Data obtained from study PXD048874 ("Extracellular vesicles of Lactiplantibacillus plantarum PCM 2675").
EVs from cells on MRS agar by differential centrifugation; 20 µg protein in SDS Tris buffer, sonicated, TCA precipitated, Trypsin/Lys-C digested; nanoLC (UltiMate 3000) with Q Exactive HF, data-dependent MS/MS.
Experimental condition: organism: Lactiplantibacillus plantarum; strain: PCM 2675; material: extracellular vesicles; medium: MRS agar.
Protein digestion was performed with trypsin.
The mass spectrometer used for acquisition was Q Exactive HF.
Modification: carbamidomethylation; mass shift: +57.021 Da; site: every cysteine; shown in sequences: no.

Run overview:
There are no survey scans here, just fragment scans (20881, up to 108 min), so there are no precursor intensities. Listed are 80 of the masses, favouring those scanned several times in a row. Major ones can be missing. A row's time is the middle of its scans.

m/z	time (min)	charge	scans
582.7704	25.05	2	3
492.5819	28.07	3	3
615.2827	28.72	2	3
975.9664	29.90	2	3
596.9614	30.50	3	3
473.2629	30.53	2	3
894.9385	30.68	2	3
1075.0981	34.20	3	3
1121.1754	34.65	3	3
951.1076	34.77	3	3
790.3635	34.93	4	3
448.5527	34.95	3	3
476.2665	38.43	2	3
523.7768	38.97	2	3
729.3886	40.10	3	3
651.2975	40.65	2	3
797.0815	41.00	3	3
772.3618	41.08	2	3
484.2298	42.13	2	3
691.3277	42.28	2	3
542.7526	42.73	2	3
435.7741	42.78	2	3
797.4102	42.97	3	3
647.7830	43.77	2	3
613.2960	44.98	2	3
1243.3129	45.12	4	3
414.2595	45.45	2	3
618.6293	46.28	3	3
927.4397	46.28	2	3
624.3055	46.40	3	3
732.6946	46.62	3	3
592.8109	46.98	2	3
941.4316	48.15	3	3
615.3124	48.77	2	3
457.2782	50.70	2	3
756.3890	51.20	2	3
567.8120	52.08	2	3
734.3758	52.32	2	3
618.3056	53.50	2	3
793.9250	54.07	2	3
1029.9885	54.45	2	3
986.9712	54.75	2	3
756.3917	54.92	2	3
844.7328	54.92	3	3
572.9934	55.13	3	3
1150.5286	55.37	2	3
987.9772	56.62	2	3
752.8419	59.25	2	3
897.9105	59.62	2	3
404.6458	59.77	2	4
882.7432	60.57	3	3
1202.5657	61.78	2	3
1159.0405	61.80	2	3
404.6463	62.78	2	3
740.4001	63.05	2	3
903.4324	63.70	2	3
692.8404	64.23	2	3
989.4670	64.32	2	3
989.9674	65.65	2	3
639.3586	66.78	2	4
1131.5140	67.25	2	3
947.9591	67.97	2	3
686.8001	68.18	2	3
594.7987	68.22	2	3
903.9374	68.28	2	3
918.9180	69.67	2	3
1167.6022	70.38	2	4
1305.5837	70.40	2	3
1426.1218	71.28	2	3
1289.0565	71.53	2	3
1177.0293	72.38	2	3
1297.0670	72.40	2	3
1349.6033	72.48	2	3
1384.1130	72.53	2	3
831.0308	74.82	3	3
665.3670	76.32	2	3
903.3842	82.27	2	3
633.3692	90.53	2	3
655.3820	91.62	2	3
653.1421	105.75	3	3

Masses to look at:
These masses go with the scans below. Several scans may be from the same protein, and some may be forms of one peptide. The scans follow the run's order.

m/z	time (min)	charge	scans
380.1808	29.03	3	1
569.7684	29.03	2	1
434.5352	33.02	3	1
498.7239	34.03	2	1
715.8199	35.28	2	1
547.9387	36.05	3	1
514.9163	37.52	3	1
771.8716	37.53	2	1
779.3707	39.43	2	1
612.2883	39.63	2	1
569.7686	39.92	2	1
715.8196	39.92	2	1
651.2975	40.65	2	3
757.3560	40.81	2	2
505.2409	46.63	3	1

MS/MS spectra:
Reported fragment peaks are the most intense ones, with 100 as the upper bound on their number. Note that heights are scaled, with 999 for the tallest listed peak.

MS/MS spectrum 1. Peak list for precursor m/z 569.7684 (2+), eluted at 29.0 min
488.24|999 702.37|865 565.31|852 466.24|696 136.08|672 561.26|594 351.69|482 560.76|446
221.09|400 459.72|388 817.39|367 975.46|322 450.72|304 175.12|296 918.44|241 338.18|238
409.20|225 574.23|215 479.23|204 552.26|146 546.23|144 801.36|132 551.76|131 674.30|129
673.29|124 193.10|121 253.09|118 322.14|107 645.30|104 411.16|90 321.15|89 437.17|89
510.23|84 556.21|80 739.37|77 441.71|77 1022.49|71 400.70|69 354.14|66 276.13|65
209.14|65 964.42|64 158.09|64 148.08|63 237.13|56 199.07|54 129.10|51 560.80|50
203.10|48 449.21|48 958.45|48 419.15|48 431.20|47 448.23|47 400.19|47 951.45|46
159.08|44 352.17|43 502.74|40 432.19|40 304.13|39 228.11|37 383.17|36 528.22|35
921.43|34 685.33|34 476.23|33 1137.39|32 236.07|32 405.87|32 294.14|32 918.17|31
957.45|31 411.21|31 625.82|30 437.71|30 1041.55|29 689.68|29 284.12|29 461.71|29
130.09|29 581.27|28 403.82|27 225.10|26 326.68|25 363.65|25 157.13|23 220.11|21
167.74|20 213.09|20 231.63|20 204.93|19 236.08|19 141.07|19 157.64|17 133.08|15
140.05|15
Fragment assignments:
mz,ion
175.12,y1 +R
338.18,y2 +Y
466.24,y3 +Q
565.31,y4 +V
702.37,y5 +H
351.69,y5 2+
817.39,y6 +D
409.20,y6 2+
918.44,y7 +T
459.72,y7 2+
975.46,y8 +G
488.24,y8 2+
221.09,b2 +YG
322.14,b3 +T
437.17,b4 +D
574.23,b5 +H
673.29,b6 +V
801.36,b7 +Q
964.42,b8 +Y
158.09,y1-NH3
321.15,y2-NH3
448.23,y3-H2O
449.21,y3-NH3
400.19,y6-H2O 2+
450.72,y7-H2O 2+
957.45,y8-H2O
479.23,y8-H2O 2+
304.13,b3-H2O
419.15,b4-H2O
556.21,b5-H2O
193.10,a2
294.14,a3
546.23,a5
645.30,a6
560.76,parent-H2O 2+
141.07,int. GT-H2O
159.08,int. GT
209.14,int. HV-CO
225.10,int. DH-CO
237.13,int. HV
253.09,int. DH
354.14,int. TDH
411.16,int. GTDH
136.08,Y immonium
561.26,parent-H2O 2+ 13C
Rank 1: YGTDHVQYR
Match confidence: near certain

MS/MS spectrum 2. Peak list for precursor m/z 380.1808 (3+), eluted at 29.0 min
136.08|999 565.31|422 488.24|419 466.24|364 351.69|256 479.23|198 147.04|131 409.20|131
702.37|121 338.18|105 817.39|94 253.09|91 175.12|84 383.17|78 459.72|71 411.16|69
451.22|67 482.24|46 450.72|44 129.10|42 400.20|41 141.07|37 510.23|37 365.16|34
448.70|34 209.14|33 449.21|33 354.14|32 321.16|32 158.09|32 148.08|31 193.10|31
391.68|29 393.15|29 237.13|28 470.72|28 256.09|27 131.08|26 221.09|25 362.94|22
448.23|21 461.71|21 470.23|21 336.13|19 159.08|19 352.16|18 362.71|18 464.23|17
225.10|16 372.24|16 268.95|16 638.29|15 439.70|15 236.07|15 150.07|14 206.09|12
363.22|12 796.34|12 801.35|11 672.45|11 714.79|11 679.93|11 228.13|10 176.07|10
Same neutral mass as scan 1, at another charge and at about the same time. The peaks in common include scan 1's y3, y4, y5, y5 2+, y6, y6 2+, y7 2+ and y8 2+.
Fragment assignments:
mz,ion
175.12,y1 +R
338.18,y2 +Y
466.24,y3 +Q
565.31,y4 +V
702.37,y5 +H
351.69,y5 2+
817.39,y6 +D
409.20,y6 2+
459.72,y7 2+ +T
488.24,y8 2+ +G
221.09,b2 +YG
801.35,b7
158.09,y1-NH3
321.16,y2-NH3
448.23,y3-H2O
449.21,y3-NH3
400.20,y6-H2O 2+
450.72,y7-H2O 2+
479.23,y8-H2O 2+
193.10,a2
131.08,int. GT-CO
141.07,int. GT-H2O
159.08,int. GT
209.14,int. HV-CO
225.10,int. DH-CO
228.13,int. VQ
237.13,int. HV
253.09,int. DH
336.13,int. TDH-H2O
352.16,int. DHV
354.14,int. TDH
411.16,int. GTDH
136.08,Y immonium
Rank 1: YGTDHVQYR
Match confidence: near certain

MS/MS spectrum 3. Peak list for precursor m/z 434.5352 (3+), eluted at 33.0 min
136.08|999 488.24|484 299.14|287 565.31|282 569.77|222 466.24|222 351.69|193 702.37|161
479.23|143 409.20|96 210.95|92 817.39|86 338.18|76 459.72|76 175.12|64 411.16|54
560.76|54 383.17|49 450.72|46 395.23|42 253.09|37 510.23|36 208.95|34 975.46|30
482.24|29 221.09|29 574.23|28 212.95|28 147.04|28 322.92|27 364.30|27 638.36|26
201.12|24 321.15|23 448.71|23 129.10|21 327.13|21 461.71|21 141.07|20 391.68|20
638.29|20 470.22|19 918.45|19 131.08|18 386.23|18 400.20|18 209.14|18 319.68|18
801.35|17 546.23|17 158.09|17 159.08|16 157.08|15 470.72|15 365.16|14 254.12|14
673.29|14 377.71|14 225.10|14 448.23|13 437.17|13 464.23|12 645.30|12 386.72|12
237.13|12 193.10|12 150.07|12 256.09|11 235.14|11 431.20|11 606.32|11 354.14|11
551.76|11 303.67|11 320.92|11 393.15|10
Compared with scan 1, the neutral mass is about 163.06 Da heavier. The peaks in common include that scan's y5, y5 2+, y6, y6 2+, y7, y7 2+, y8 and y8 2+.
Fragment assignments:
mz,ion
175.12,y1 +R
338.18,y2 +Y
466.24,y3 +Q
565.31,y4 +V
702.37,y5 +H
351.69,y5 2+
817.39,y6 +D
409.20,y6 2+
918.45,y7 +T
459.72,y7 2+
975.46,y8 +G
488.24,y8 2+
569.77,y9 2+ +Y
327.13,b2 +YY
158.09,y1-NH3
321.15,y2-NH3
448.23,y3-H2O
400.20,y6-H2O 2+
450.72,y7-H2O 2+
479.23,y8-H2O 2+
560.76,y9-H2O 2+
299.14,a2
131.08,int. GT-CO
141.07,int. GT-H2O
159.08,int. GT
193.10,int. YG-CO
209.14,int. HV-CO
221.09,int. YG
225.10,int. DH-CO
237.13,int. HV
253.09,int. DH
354.14,int. TDH
411.16,int. GTDH
437.17,int. YGTD
136.08,Y immonium
Rank 1: YYGTDHVQYR
Match confidence: near certain

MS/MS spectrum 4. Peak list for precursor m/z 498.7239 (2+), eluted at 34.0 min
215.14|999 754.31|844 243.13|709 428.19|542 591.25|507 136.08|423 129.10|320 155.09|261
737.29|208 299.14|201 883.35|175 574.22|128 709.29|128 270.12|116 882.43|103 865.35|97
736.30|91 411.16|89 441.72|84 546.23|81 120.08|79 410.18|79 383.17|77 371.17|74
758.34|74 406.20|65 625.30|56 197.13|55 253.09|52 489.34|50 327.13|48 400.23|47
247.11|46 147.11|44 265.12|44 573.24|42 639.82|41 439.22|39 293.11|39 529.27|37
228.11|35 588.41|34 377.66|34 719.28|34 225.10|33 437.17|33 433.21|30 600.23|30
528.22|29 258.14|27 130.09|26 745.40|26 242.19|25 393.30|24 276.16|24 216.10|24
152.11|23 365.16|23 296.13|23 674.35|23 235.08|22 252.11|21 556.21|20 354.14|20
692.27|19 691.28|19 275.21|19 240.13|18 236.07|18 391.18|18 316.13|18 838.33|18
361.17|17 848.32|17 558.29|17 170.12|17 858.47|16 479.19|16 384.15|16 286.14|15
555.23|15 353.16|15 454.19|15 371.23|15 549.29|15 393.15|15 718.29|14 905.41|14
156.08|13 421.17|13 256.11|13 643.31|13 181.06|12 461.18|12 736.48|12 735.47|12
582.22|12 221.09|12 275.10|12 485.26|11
Fragment assignments:
mz,ion
156.08,y1 +H
270.12,y2 +N
371.17,y3 +T
428.19,y4 +G
591.25,y5 +Y
296.13,y5 2+
754.31,y6 +Y
377.66,y6 2+
883.35,y7 +E
243.13,b2 +LE
406.20,b3 +Y
252.11,y2-H2O
253.09,y2-NH3
353.16,y3-H2O
354.14,y3-NH3
410.18,y4-H2O
411.16,y4-NH3
573.24,y5-H2O
574.22,y5-NH3
736.30,y6-H2O
737.29,y6-NH3
865.35,y7-H2O
215.14,a2
216.10,int. TN
221.09,int. YG
265.12,int. EY-CO
275.10,int. EY-H2O
293.11,int. EY
299.14,int. YY-CO
327.13,int. YY
384.15,int. YYG
136.08,Y immonium
Rank 1: LEYYGTNH
Match confidence: near certain

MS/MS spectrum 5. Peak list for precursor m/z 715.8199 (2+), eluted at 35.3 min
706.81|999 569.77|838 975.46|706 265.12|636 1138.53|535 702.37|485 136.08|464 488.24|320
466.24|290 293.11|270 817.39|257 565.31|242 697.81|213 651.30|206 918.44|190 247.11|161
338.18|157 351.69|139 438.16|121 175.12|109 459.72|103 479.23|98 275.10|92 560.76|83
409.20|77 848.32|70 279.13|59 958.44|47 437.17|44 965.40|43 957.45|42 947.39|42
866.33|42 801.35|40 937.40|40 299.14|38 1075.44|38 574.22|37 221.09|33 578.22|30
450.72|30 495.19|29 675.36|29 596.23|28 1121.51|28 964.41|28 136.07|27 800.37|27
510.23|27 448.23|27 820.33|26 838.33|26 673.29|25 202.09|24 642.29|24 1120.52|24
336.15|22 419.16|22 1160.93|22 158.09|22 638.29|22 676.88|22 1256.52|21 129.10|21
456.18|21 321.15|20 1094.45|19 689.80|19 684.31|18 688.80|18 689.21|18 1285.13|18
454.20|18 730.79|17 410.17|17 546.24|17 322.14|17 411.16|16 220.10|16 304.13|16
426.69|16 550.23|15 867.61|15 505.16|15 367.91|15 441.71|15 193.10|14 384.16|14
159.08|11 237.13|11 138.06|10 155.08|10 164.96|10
Compared with scan 3, the neutral mass is about 129.04 Da heavier. Shared peaks include that scan's y5 2+, y6, y6 2+, y7, y7 2+, y8, y8 2+ and y9 2+. Moved by the same mass: that scan's b2 to 456.18 (b3 here).
Fragment assignments:
mz,ion
175.12,y1 +R
338.18,y2 +Y
466.24,y3 +Q
565.31,y4 +V
702.37,y5 +H
351.69,y5 2+
817.39,y6 +D
409.20,y6 2+
918.44,y7 +T
459.72,y7 2+
975.46,y8 +G
488.24,y8 2+
1138.53,y9 +Y
569.77,y9 2+
651.30,y10 2+ +Y
293.11,b2 +EY
456.18,b3 +Y
866.33,b7
965.40,b8 +V
1256.52,b10 +QY
158.09,y1-NH3
321.15,y2-NH3
448.23,y3-H2O
800.37,y6-NH3
450.72,y7-H2O 2+
957.45,y8-H2O
958.44,y8-NH3
479.23,y8-H2O 2+
1120.52,y9-H2O
1121.51,y9-NH3
560.76,y9-H2O 2+
642.29,y10-H2O 2+
275.10,b2-H2O
438.16,b3-H2O
495.19,b4-H2O
596.23,b5-H2O
848.32,b7-H2O
947.39,b8-H2O
1075.44,b9-H2O
265.12,a2
937.40,a8
706.81,parent-H2O 2+
159.08,int. GT
193.10,int. YG-CO
221.09,int. YG
237.13,int. HV
304.13,int. YGT-H2O
322.14,int. YGT
384.16,int. YYG
411.16,int. GTDH
437.17,int. YGTD
136.08,Y immonium
Rank 1: EYYGTDHVQYR
Match confidence: near certain

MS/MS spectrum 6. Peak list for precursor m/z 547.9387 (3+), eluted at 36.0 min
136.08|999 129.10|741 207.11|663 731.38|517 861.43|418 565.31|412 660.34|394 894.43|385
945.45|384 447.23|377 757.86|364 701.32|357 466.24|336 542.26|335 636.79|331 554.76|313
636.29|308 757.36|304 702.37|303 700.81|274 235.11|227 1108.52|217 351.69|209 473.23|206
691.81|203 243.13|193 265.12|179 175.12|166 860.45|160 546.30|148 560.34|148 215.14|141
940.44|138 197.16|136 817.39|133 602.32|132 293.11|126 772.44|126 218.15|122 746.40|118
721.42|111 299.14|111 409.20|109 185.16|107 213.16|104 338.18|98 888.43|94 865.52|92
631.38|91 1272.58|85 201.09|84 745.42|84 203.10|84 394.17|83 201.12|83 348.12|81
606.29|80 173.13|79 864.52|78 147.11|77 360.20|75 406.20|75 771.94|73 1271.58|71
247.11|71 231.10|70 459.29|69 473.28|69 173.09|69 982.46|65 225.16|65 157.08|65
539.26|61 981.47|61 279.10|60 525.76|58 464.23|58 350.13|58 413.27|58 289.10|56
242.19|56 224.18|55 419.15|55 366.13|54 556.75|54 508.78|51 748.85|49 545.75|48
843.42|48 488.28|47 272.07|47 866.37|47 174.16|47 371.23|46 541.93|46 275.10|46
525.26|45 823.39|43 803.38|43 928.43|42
Fragment assignments:
mz,ion
175.12,y1 +R
338.18,y2 +Y
466.24,y3 +Q
565.31,y4 +V
702.37,y5 +H
351.69,y5 2+
817.39,y6 +D
409.20,y6 2+
888.43,y7 +A
945.45,y8 +G
473.23,y8 2+
1108.52,y9 +Y
554.76,y9 2+
1271.58,y10 +Y
636.29,y10 2+
700.81,y11 2+ +E
757.36,y12 2+ +L
242.19,b2 +KL
371.23,b3 +E
940.44,b8
539.26,b9 2+ +H
928.43,y8-NH3
464.23,y8-H2O 2+
545.75,y9-H2O 2+
691.81,y11-H2O 2+
224.18,b2-H2O
225.16,b2-NH3
541.93,parent-H2O 3+
542.26,parent-NH3 3+
406.20,int. LEY
136.08,Y immonium
636.79,y10 2+ 13C
701.32,y11 2+ 13C
757.86,y12 2+ 13C
1272.58,y10 13C
Rank 1: KLEYYGADHVQYR
Match confidence: near certain

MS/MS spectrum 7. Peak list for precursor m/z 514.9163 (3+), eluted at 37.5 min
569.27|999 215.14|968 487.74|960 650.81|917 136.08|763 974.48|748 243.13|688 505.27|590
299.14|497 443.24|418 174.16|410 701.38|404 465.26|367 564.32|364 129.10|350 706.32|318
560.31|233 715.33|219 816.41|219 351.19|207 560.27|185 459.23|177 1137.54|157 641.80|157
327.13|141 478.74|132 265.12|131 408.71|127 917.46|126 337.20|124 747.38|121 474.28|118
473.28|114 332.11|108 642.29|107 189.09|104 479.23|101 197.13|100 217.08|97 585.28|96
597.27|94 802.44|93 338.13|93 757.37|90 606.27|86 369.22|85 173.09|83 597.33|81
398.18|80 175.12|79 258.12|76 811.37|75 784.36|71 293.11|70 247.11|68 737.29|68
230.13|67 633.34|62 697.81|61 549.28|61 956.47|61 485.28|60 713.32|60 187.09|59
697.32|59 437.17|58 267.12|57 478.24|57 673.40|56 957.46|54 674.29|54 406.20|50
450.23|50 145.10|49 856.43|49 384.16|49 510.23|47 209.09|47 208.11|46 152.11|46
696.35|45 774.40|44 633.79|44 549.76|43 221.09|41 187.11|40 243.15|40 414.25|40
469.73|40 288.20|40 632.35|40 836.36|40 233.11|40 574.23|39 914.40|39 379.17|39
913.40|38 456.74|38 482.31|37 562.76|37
Compared with scan 4, the neutral mass is about 546.29 Da heavier. Recurring here: scan 4's b2 and b3. Moved by the same mass, divided by the ion's charge: scan 4's y2 to 816.41 (y6 here), y3 to 917.46 (y7 here), y4 to 974.48 (y8 here), y5 to 1137.54 (y9 here), y5 2+ to 569.27 (y9 2+ here).
Fragment assignments:
mz,ion
175.12,y1 +R
816.41,y6
408.71,y6 2+
917.46,y7 +T
459.23,y7 2+
974.48,y8 +G
487.74,y8 2+
1137.54,y9 +Y
569.27,y9 2+
650.81,y10 2+ +Y
715.33,y11 2+ +E
243.13,b2 +LE
406.20,b3 +Y
450.23,y7-H2O 2+
956.47,y8-H2O
957.46,y8-NH3
478.74,y8-H2O 2+
479.23,y8-NH3 2+
560.27,y9-H2O 2+
641.80,y10-H2O 2+
642.29,y10-NH3 2+
706.32,y11-H2O 2+
215.14,a2
221.09,int. YG
265.12,int. EY-CO
293.11,int. EY
299.14,int. YY-CO
327.13,int. YY
384.16,int. YYG
136.08,Y immonium
Rank 1: LEYYGTNHVQYR
Match confidence: near certain

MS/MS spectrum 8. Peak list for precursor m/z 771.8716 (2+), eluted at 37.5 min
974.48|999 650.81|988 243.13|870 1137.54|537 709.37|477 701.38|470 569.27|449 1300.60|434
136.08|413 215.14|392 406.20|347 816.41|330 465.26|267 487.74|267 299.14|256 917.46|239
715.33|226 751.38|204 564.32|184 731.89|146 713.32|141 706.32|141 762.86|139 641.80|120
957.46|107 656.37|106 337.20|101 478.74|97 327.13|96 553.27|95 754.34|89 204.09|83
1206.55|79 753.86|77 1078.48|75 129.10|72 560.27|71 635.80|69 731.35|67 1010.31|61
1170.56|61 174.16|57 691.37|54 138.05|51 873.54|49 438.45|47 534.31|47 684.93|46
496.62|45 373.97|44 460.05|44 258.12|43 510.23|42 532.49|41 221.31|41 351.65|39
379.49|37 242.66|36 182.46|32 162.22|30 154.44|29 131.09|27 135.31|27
The same neutral mass as scan 7, in a different charge state and at about the same time. Shared peaks include scan 7's y6, y7, y8, y8 2+, y9, y9 2+, y10 2+ and y11 2+.
Fragment assignments:
mz,ion
816.41,y6
917.46,y7 +T
974.48,y8 +G
487.74,y8 2+
1137.54,y9 +Y
569.27,y9 2+
1300.60,y10 +Y
650.81,y10 2+
715.33,y11 2+ +E
243.13,b2 +LE
406.20,b3 +Y
957.46,y8-NH3
478.74,y8-H2O 2+
560.27,y9-H2O 2+
641.80,y10-H2O 2+
706.32,y11-H2O 2+
215.14,a2
762.86,parent-H2O 2+
299.14,int. YY-CO
327.13,int. YY
136.08,Y immonium
Rank 1: LEYYGTNHVQYR
Match confidence: near certain

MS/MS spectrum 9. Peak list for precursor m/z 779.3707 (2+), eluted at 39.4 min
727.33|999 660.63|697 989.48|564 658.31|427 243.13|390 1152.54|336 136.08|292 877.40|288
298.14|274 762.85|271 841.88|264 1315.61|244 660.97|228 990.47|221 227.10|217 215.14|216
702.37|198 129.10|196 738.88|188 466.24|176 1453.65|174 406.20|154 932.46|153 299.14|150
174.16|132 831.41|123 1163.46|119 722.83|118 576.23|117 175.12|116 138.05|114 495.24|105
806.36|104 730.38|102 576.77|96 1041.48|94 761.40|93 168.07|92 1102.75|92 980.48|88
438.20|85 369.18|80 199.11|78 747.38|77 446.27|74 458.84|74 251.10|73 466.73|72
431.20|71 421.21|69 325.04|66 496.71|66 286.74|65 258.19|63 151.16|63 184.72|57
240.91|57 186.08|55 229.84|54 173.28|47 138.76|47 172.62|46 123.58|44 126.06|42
Fragment assignments:
mz,ion
175.12,y1 +R
466.24,y3 +QY
831.41,y6 +DHI
932.46,y7 +T
466.73,y7 2+
989.48,y8 +G
495.24,y8 2+
1152.54,y9 +Y
576.77,y9 2+
1315.61,y10 +Y
658.31,y10 2+
722.83,y11 2+ +E
243.13,b2 +LE
406.20,b3 +Y
727.33,b6 +YGT
215.14,a2
136.08,Y immonium
Rank 1: LEYYGTDHIQYR
Match confidence: near certain

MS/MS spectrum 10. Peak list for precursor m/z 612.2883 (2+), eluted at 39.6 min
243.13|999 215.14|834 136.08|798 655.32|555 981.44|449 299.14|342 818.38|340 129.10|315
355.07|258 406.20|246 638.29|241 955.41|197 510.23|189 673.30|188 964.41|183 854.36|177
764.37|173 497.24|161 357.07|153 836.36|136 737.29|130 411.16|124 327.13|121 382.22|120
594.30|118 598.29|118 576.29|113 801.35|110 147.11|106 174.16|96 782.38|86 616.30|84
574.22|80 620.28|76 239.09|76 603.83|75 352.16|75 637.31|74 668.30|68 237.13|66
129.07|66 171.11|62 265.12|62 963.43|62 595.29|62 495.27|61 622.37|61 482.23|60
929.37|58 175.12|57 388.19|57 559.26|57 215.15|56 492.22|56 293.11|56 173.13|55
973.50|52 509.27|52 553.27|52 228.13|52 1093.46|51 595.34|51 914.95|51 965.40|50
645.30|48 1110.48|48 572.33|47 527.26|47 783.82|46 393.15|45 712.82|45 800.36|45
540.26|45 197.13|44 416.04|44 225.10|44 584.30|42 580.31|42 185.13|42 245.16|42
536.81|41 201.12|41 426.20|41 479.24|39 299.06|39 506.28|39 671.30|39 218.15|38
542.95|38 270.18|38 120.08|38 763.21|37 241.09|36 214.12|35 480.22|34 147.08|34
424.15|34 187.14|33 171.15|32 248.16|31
Relative to scan 4, this peptide measures about 227.13 Da heavier. Shared peaks include scan 4's b2 and b3. Shifted by that mass: that scan's y2 to 497.24 (y4 here), y3 to 598.29 (y5 here), y4 to 655.32 (y6 here), y5 to 818.38 (y7 here), y6 to 981.44 (y8 here).
Fragment assignments:
mz,ion
147.08,y1 +Q
497.24,y4 +NHV
598.29,y5 +T
655.32,y6 +G
818.38,y7 +Y
981.44,y8 +Y
1110.48,y9 +E
243.13,b2 +LE
406.20,b3 +Y
129.07,y1-H2O
228.13,y2-H2O
479.24,y4-H2O
480.22,y4-NH3
637.31,y6-H2O
638.29,y6-NH3
800.36,y7-H2O
801.35,y7-NH3
963.43,y8-H2O
964.41,y8-NH3
1093.46,y9-NH3
388.19,b3-H2O
215.14,a2
237.13,int. HV
265.12,int. EY-CO
293.11,int. EY
299.14,int. YY-CO
327.13,int. YY
136.08,Y immonium
Rank 1: LEYYGTNHVQ
Match confidence: near certain

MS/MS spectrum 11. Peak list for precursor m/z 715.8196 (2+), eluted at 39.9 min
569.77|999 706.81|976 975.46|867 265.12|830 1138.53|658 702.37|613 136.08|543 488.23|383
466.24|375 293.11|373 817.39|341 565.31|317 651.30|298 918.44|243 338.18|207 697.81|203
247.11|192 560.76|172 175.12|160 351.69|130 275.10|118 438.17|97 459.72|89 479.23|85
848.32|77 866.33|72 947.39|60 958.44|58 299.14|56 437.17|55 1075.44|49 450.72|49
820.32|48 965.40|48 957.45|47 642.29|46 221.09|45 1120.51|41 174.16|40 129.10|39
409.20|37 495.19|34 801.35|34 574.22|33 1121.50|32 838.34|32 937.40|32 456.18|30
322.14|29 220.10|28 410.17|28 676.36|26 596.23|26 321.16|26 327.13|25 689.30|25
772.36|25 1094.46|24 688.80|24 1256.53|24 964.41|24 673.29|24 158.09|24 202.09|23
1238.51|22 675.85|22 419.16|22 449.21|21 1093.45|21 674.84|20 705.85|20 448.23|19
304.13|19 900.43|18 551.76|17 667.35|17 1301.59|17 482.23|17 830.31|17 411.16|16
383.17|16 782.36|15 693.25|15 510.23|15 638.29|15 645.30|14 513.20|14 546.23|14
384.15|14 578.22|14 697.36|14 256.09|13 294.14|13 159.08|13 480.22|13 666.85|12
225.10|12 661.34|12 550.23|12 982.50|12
The same precursor as scan 5, but 5 min later. The peaks in common include scan 5's y6 2+, y7, y7 2+, y8, y8 2+, y9, y9 2+ and y10 2+.
Fragment assignments:
mz,ion
175.12,y1 +R
338.18,y2 +Y
466.24,y3 +Q
565.31,y4 +V
702.37,y5 +H
351.69,y5 2+
817.39,y6 +D
409.20,y6 2+
918.44,y7 +T
459.72,y7 2+
975.46,y8 +G
488.23,y8 2+
1138.53,y9 +Y
569.77,y9 2+
1301.59,y10 +Y
651.30,y10 2+
293.11,b2 +EY
456.18,b3 +Y
513.20,b4 +G
866.33,b7 +TDH
965.40,b8 +V
1093.45,b9 +Q
1256.53,b10 +Y
158.09,y1-NH3
321.16,y2-NH3
448.23,y3-H2O
449.21,y3-NH3
900.43,y7-H2O
450.72,y7-H2O 2+
957.45,y8-H2O
958.44,y8-NH3
479.23,y8-H2O 2+
1120.51,y9-H2O
1121.50,y9-NH3
560.76,y9-H2O 2+
642.29,y10-H2O 2+
275.10,b2-H2O
438.17,b3-H2O
495.19,b4-H2O
596.23,b5-H2O
848.32,b7-H2O
947.39,b8-H2O
1075.44,b9-H2O
1238.51,b10-H2O
265.12,a2
838.34,a7
937.40,a8
706.81,parent-H2O 2+
159.08,int. GT
221.09,int. YG
299.14,int. YY-CO
304.13,int. YGT-H2O
322.14,int. YGT
327.13,int. YY
384.15,int. YYG
411.16,int. GTDH
437.17,int. YGTD
480.22,int. DHVQ
136.08,Y immonium
1094.46,b9 13C
Rank 1: EYYGTDHVQYR
Match confidence: near certain

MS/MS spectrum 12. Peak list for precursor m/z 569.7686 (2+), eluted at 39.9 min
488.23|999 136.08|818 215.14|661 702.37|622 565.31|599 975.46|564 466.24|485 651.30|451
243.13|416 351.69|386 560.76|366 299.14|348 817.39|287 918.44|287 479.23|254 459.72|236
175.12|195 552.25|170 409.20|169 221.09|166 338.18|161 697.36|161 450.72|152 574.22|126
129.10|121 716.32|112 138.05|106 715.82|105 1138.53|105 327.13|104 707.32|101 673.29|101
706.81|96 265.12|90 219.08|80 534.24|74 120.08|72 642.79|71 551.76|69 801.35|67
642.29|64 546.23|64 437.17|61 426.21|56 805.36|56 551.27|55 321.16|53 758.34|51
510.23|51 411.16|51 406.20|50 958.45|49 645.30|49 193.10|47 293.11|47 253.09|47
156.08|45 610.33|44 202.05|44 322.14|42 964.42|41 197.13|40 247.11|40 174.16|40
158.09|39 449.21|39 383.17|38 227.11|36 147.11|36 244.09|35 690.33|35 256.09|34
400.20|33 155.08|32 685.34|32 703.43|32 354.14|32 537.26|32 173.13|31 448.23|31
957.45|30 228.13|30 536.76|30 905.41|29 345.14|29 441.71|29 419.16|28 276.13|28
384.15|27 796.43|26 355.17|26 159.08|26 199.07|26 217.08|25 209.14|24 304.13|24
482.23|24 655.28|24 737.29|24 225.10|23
The same precursor as scan 1, but 11 min later. Shared peaks include that scan's y5, y5 2+, y6, y6 2+, y7, y7 2+, y8 and y8 2+.
Fragment assignments:
mz,ion
175.12,y1 +R
338.18,y2 +Y
466.24,y3 +Q
565.31,y4 +V
702.37,y5 +H
351.69,y5 2+
817.39,y6 +D
409.20,y6 2+
918.44,y7 +T
459.72,y7 2+
975.46,y8 +G
488.23,y8 2+
221.09,b2 +YG
322.14,b3 +T
437.17,b4 +D
574.22,b5 +H
673.29,b6 +V
801.35,b7 +Q
964.42,b8 +Y
158.09,y1-NH3
321.16,y2-NH3
448.23,y3-H2O
449.21,y3-NH3
685.34,y5-NH3
400.20,y6-H2O 2+
450.72,y7-H2O 2+
957.45,y8-H2O
479.23,y8-H2O 2+
304.13,b3-H2O
419.16,b4-H2O
655.28,b6-H2O
193.10,a2
546.23,a5
645.30,a6
560.76,parent-H2O 2+
1138.53,parent
159.08,int. GT
199.07,int. TD-H2O
217.08,int. TD
225.10,int. DH-CO
228.13,int. VQ
253.09,int. DH
354.14,int. TDH
411.16,int. GTDH
136.08,Y immonium
Rank 1: YGTDHVQYR
Match confidence: near certain

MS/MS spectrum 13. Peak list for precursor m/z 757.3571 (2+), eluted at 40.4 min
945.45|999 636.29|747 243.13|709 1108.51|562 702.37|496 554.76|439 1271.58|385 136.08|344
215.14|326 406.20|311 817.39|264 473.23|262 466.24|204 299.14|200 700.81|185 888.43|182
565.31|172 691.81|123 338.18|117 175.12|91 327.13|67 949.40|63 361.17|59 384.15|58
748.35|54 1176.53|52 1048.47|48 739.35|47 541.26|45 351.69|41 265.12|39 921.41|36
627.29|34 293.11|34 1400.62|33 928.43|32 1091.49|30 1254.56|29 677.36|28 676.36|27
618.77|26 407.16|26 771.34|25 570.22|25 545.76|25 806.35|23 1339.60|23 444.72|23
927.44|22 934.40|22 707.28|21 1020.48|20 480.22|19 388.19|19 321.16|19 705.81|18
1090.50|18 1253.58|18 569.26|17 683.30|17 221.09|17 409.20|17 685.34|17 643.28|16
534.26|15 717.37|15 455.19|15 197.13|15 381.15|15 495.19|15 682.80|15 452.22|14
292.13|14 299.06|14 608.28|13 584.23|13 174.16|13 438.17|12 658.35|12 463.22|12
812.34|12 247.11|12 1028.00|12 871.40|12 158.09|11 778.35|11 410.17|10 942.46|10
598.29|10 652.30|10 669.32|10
Relative to scan 6, this peptide measures about 128.09 Da lighter. Shared peaks include that scan's y7, y8, y8 2+, y9, y9 2+, y10, y10 2+ and y11 2+. Shifted by that mass: scan 6's b3 to 243.13 (b2 here), b8 to 812.34 (b7 here).
Fragment assignments:
mz,ion
175.12,y1 +R
338.18,y2 +Y
466.24,y3 +Q
565.31,y4 +V
702.37,y5 +H
817.39,y6 +D
409.20,y6 2+
888.43,y7 +A
444.72,y7 2+
945.45,y8 +G
473.23,y8 2+
1108.51,y9 +Y
554.76,y9 2+
1271.58,y10 +Y
636.29,y10 2+
1400.62,y11 +E
700.81,y11 2+
243.13,b2 +LE
406.20,b3 +Y
569.26,b4 +Y
812.34,b7 +GAD
949.40,b8 +H
1048.47,b9 +V
1176.53,b10 +Q
1339.60,b11 +Y
158.09,y1-NH3
321.16,y2-NH3
685.34,y5-NH3
871.40,y7-NH3
927.44,y8-H2O
928.43,y8-NH3
1090.50,y9-H2O
1091.49,y9-NH3
545.76,y9-H2O 2+
1253.58,y10-H2O
1254.56,y10-NH3
627.29,y10-H2O 2+
691.81,y11-H2O 2+
388.19,b3-H2O
608.28,b5-H2O
215.14,a2
541.26,a4
921.41,a8
1020.48,a9
748.35,parent-H2O 2+
221.09,int. YG
265.12,int. EY-CO
292.13,int. QY
293.11,int. EY
299.14,int. YY-CO
327.13,int. YY
381.15,int. GADH
384.15,int. YYG
407.16,int. YGAD
455.19,int. YYGA
480.22,int. DHVQ
136.08,Y immonium
Rank 1: LEYYGADHVQYR
Match confidence: near certain

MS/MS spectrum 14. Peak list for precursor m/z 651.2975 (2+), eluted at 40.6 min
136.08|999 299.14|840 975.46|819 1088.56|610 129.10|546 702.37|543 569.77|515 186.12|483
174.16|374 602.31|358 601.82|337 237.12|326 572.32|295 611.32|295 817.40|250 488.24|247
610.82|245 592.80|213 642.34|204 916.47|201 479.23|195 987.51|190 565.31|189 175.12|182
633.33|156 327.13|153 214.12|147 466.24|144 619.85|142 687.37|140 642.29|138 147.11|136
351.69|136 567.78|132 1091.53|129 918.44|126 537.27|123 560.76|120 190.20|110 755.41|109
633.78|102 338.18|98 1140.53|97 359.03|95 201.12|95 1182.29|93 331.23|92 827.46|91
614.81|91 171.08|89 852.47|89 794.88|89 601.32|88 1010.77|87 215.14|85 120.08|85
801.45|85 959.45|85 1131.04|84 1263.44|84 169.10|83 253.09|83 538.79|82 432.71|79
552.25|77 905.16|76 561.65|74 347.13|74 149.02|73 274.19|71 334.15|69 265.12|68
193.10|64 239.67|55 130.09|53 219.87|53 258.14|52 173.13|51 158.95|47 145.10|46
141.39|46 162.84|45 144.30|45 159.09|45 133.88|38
Same neutral mass as scan 3, at another charge, but 8 min later. Shared peaks include that scan's y4, y5, y5 2+, y6, y7, y8, y8 2+ and y9 2+.
Fragment assignments:
mz,ion
175.12,y1 +R
338.18,y2 +Y
466.24,y3 +Q
565.31,y4 +V
702.37,y5 +H
351.69,y5 2+
817.40,y6 +D
918.44,y7 +T
975.46,y8 +G
488.24,y8 2+
569.77,y9 2+ +Y
327.13,b2 +YY
479.23,y8-H2O 2+
560.76,y9-H2O 2+
299.14,a2
642.29,parent-H2O 2+
136.08,Y immonium
Rank 1: YYGTDHVQYR
Match confidence: near certain

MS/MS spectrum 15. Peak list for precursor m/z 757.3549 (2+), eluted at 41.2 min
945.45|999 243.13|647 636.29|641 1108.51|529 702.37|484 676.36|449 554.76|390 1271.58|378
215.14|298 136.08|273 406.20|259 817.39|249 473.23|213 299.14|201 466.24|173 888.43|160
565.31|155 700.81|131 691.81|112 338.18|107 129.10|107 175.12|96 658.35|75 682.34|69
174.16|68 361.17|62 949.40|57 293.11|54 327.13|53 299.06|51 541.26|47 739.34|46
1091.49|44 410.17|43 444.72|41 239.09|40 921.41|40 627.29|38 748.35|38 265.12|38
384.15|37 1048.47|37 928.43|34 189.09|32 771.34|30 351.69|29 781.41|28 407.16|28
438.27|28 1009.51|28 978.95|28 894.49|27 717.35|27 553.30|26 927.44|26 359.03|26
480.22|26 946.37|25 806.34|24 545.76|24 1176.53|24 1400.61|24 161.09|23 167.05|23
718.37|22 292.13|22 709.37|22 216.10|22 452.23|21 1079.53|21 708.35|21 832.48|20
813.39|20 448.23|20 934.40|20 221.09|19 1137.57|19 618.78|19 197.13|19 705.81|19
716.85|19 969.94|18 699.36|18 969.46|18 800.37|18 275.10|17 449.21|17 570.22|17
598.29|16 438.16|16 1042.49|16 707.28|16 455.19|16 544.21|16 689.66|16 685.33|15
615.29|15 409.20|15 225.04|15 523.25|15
Same precursor as scan 13. The peaks in common include scan 13's y8, y8 2+, y9, y9 2+, y10, y10 2+, y11 and y11 2+.
Fragment assignments:
mz,ion
175.12,y1 +R
338.18,y2 +Y
466.24,y3 +Q
565.31,y4 +V
702.37,y5 +H
817.39,y6 +D
409.20,y6 2+
888.43,y7 +A
444.72,y7 2+
945.45,y8 +G
473.23,y8 2+
1108.51,y9 +Y
554.76,y9 2+
1271.58,y10 +Y
636.29,y10 2+
1400.61,y11 +E
700.81,y11 2+
243.13,b2 +LE
406.20,b3 +Y
949.40,b8
1048.47,b9 +V
1176.53,b10 +Q
448.23,y3-H2O
449.21,y3-NH3
685.33,y5-NH3
800.37,y6-NH3
927.44,y8-H2O
928.43,y8-NH3
1091.49,y9-NH3
545.76,y9-H2O 2+
627.29,y10-H2O 2+
691.81,y11-H2O 2+
215.14,a2
748.35,parent-H2O 2+
221.09,int. YG
265.12,int. EY-CO
275.10,int. EY-H2O
292.13,int. QY
293.11,int. EY
299.14,int. YY-CO
327.13,int. YY
384.15,int. YYG
407.16,int. YGAD
480.22,int. DHVQ
136.08,Y immonium
Rank 1: LEYYGADHVQYR
Match confidence: near certain

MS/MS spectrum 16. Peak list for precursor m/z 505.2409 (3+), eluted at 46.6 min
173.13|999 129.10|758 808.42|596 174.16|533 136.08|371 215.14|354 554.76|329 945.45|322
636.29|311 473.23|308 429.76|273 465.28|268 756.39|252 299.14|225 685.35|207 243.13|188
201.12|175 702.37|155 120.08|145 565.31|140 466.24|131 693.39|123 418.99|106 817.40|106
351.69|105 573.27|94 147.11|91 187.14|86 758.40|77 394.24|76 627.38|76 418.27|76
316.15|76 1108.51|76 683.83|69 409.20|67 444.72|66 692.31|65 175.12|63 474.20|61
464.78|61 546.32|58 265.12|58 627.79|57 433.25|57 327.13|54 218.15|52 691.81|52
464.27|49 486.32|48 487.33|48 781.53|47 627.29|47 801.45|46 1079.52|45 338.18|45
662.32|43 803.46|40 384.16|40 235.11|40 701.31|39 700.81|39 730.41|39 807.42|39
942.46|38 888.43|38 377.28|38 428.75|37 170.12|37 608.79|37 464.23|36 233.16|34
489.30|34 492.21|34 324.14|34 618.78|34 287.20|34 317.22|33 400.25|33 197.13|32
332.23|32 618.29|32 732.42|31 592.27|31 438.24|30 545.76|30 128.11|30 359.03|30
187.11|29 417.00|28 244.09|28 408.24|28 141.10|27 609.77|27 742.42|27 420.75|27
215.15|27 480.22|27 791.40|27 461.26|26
Same neutral mass as scan 13, in a different charge state, but 6 min later. The peaks in common include scan 13's y7, y7 2+, y8, y8 2+, y9, y9 2+, y10 2+ and y11 2+.
Fragment assignments:
mz,ion
175.12,y1 +R
338.18,y2 +Y
466.24,y3 +Q
565.31,y4 +V
702.37,y5 +H
351.69,y5 2+
817.40,y6 +D
409.20,y6 2+
888.43,y7 +A
444.72,y7 2+
945.45,y8 +G
473.23,y8 2+
1108.51,y9 +Y
554.76,y9 2+
636.29,y10 2+ +Y
700.81,y11 2+ +E
243.13,b2 +LE
464.23,y8-H2O 2+
545.76,y9-H2O 2+
627.29,y10-H2O 2+
691.81,y11-H2O 2+
215.14,a2
244.09,int. GAD
384.16,int. YYG
480.22,int. DHVQ
136.08,Y immonium
692.31,y11-H2O 2+ 13C
701.31,y11 2+ 13C
Rank 1: LEYYGADHVQYR
Match confidence: near certain

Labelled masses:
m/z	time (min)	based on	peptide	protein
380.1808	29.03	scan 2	YGTDHVQYR	Lysozyme (A0A165RVQ5)
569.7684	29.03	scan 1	YGTDHVQYR	Lysozyme (A0A165RVQ5)
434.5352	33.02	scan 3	YYGTDHVQYR	Lysozyme (A0A165RVQ5)
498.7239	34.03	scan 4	LEYYGTNH	Lysozyme (A0A165RVQ5)
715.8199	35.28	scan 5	EYYGTDHVQYR	Lysozyme (A0A165RVQ5)
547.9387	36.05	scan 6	KLEYYGADHVQYR	Lysozyme (A0A165RVQ5)
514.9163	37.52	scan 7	LEYYGTNHVQYR	Lysozyme (A0A165RVQ5)
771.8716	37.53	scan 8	LEYYGTNHVQYR	Lysozyme (A0A165RVQ5)
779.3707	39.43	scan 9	LEYYGTDHIQYR	Lysozyme (A0A165RVQ5)
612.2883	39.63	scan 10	LEYYGTNHVQ	Lysozyme (A0A165RVQ5)
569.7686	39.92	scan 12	YGTDHVQYR	Lysozyme (A0A165RVQ5)
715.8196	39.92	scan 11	EYYGTDHVQYR	Lysozyme (A0A165RVQ5)
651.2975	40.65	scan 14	YYGTDHVQYR	Lysozyme (A0A165RVQ5)
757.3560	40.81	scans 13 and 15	LEYYGADHVQYR	Lysozyme (A0A165RVQ5)
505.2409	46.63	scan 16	LEYYGADHVQYR	Lysozyme (A0A165RVQ5)

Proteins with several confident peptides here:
- Scans 1, 2, 3, 4, 5, 6, 7, 8, 9, 10, 11, 12, 13, 14, 15 and 16: 9 peptides of Lysozyme (Lp19_1202, A0A165RVQ5, Lactiplantibacillus plantarum). These scans cover residues 473-483, 514-525, 556-567 and 597-609 of its 757 residues.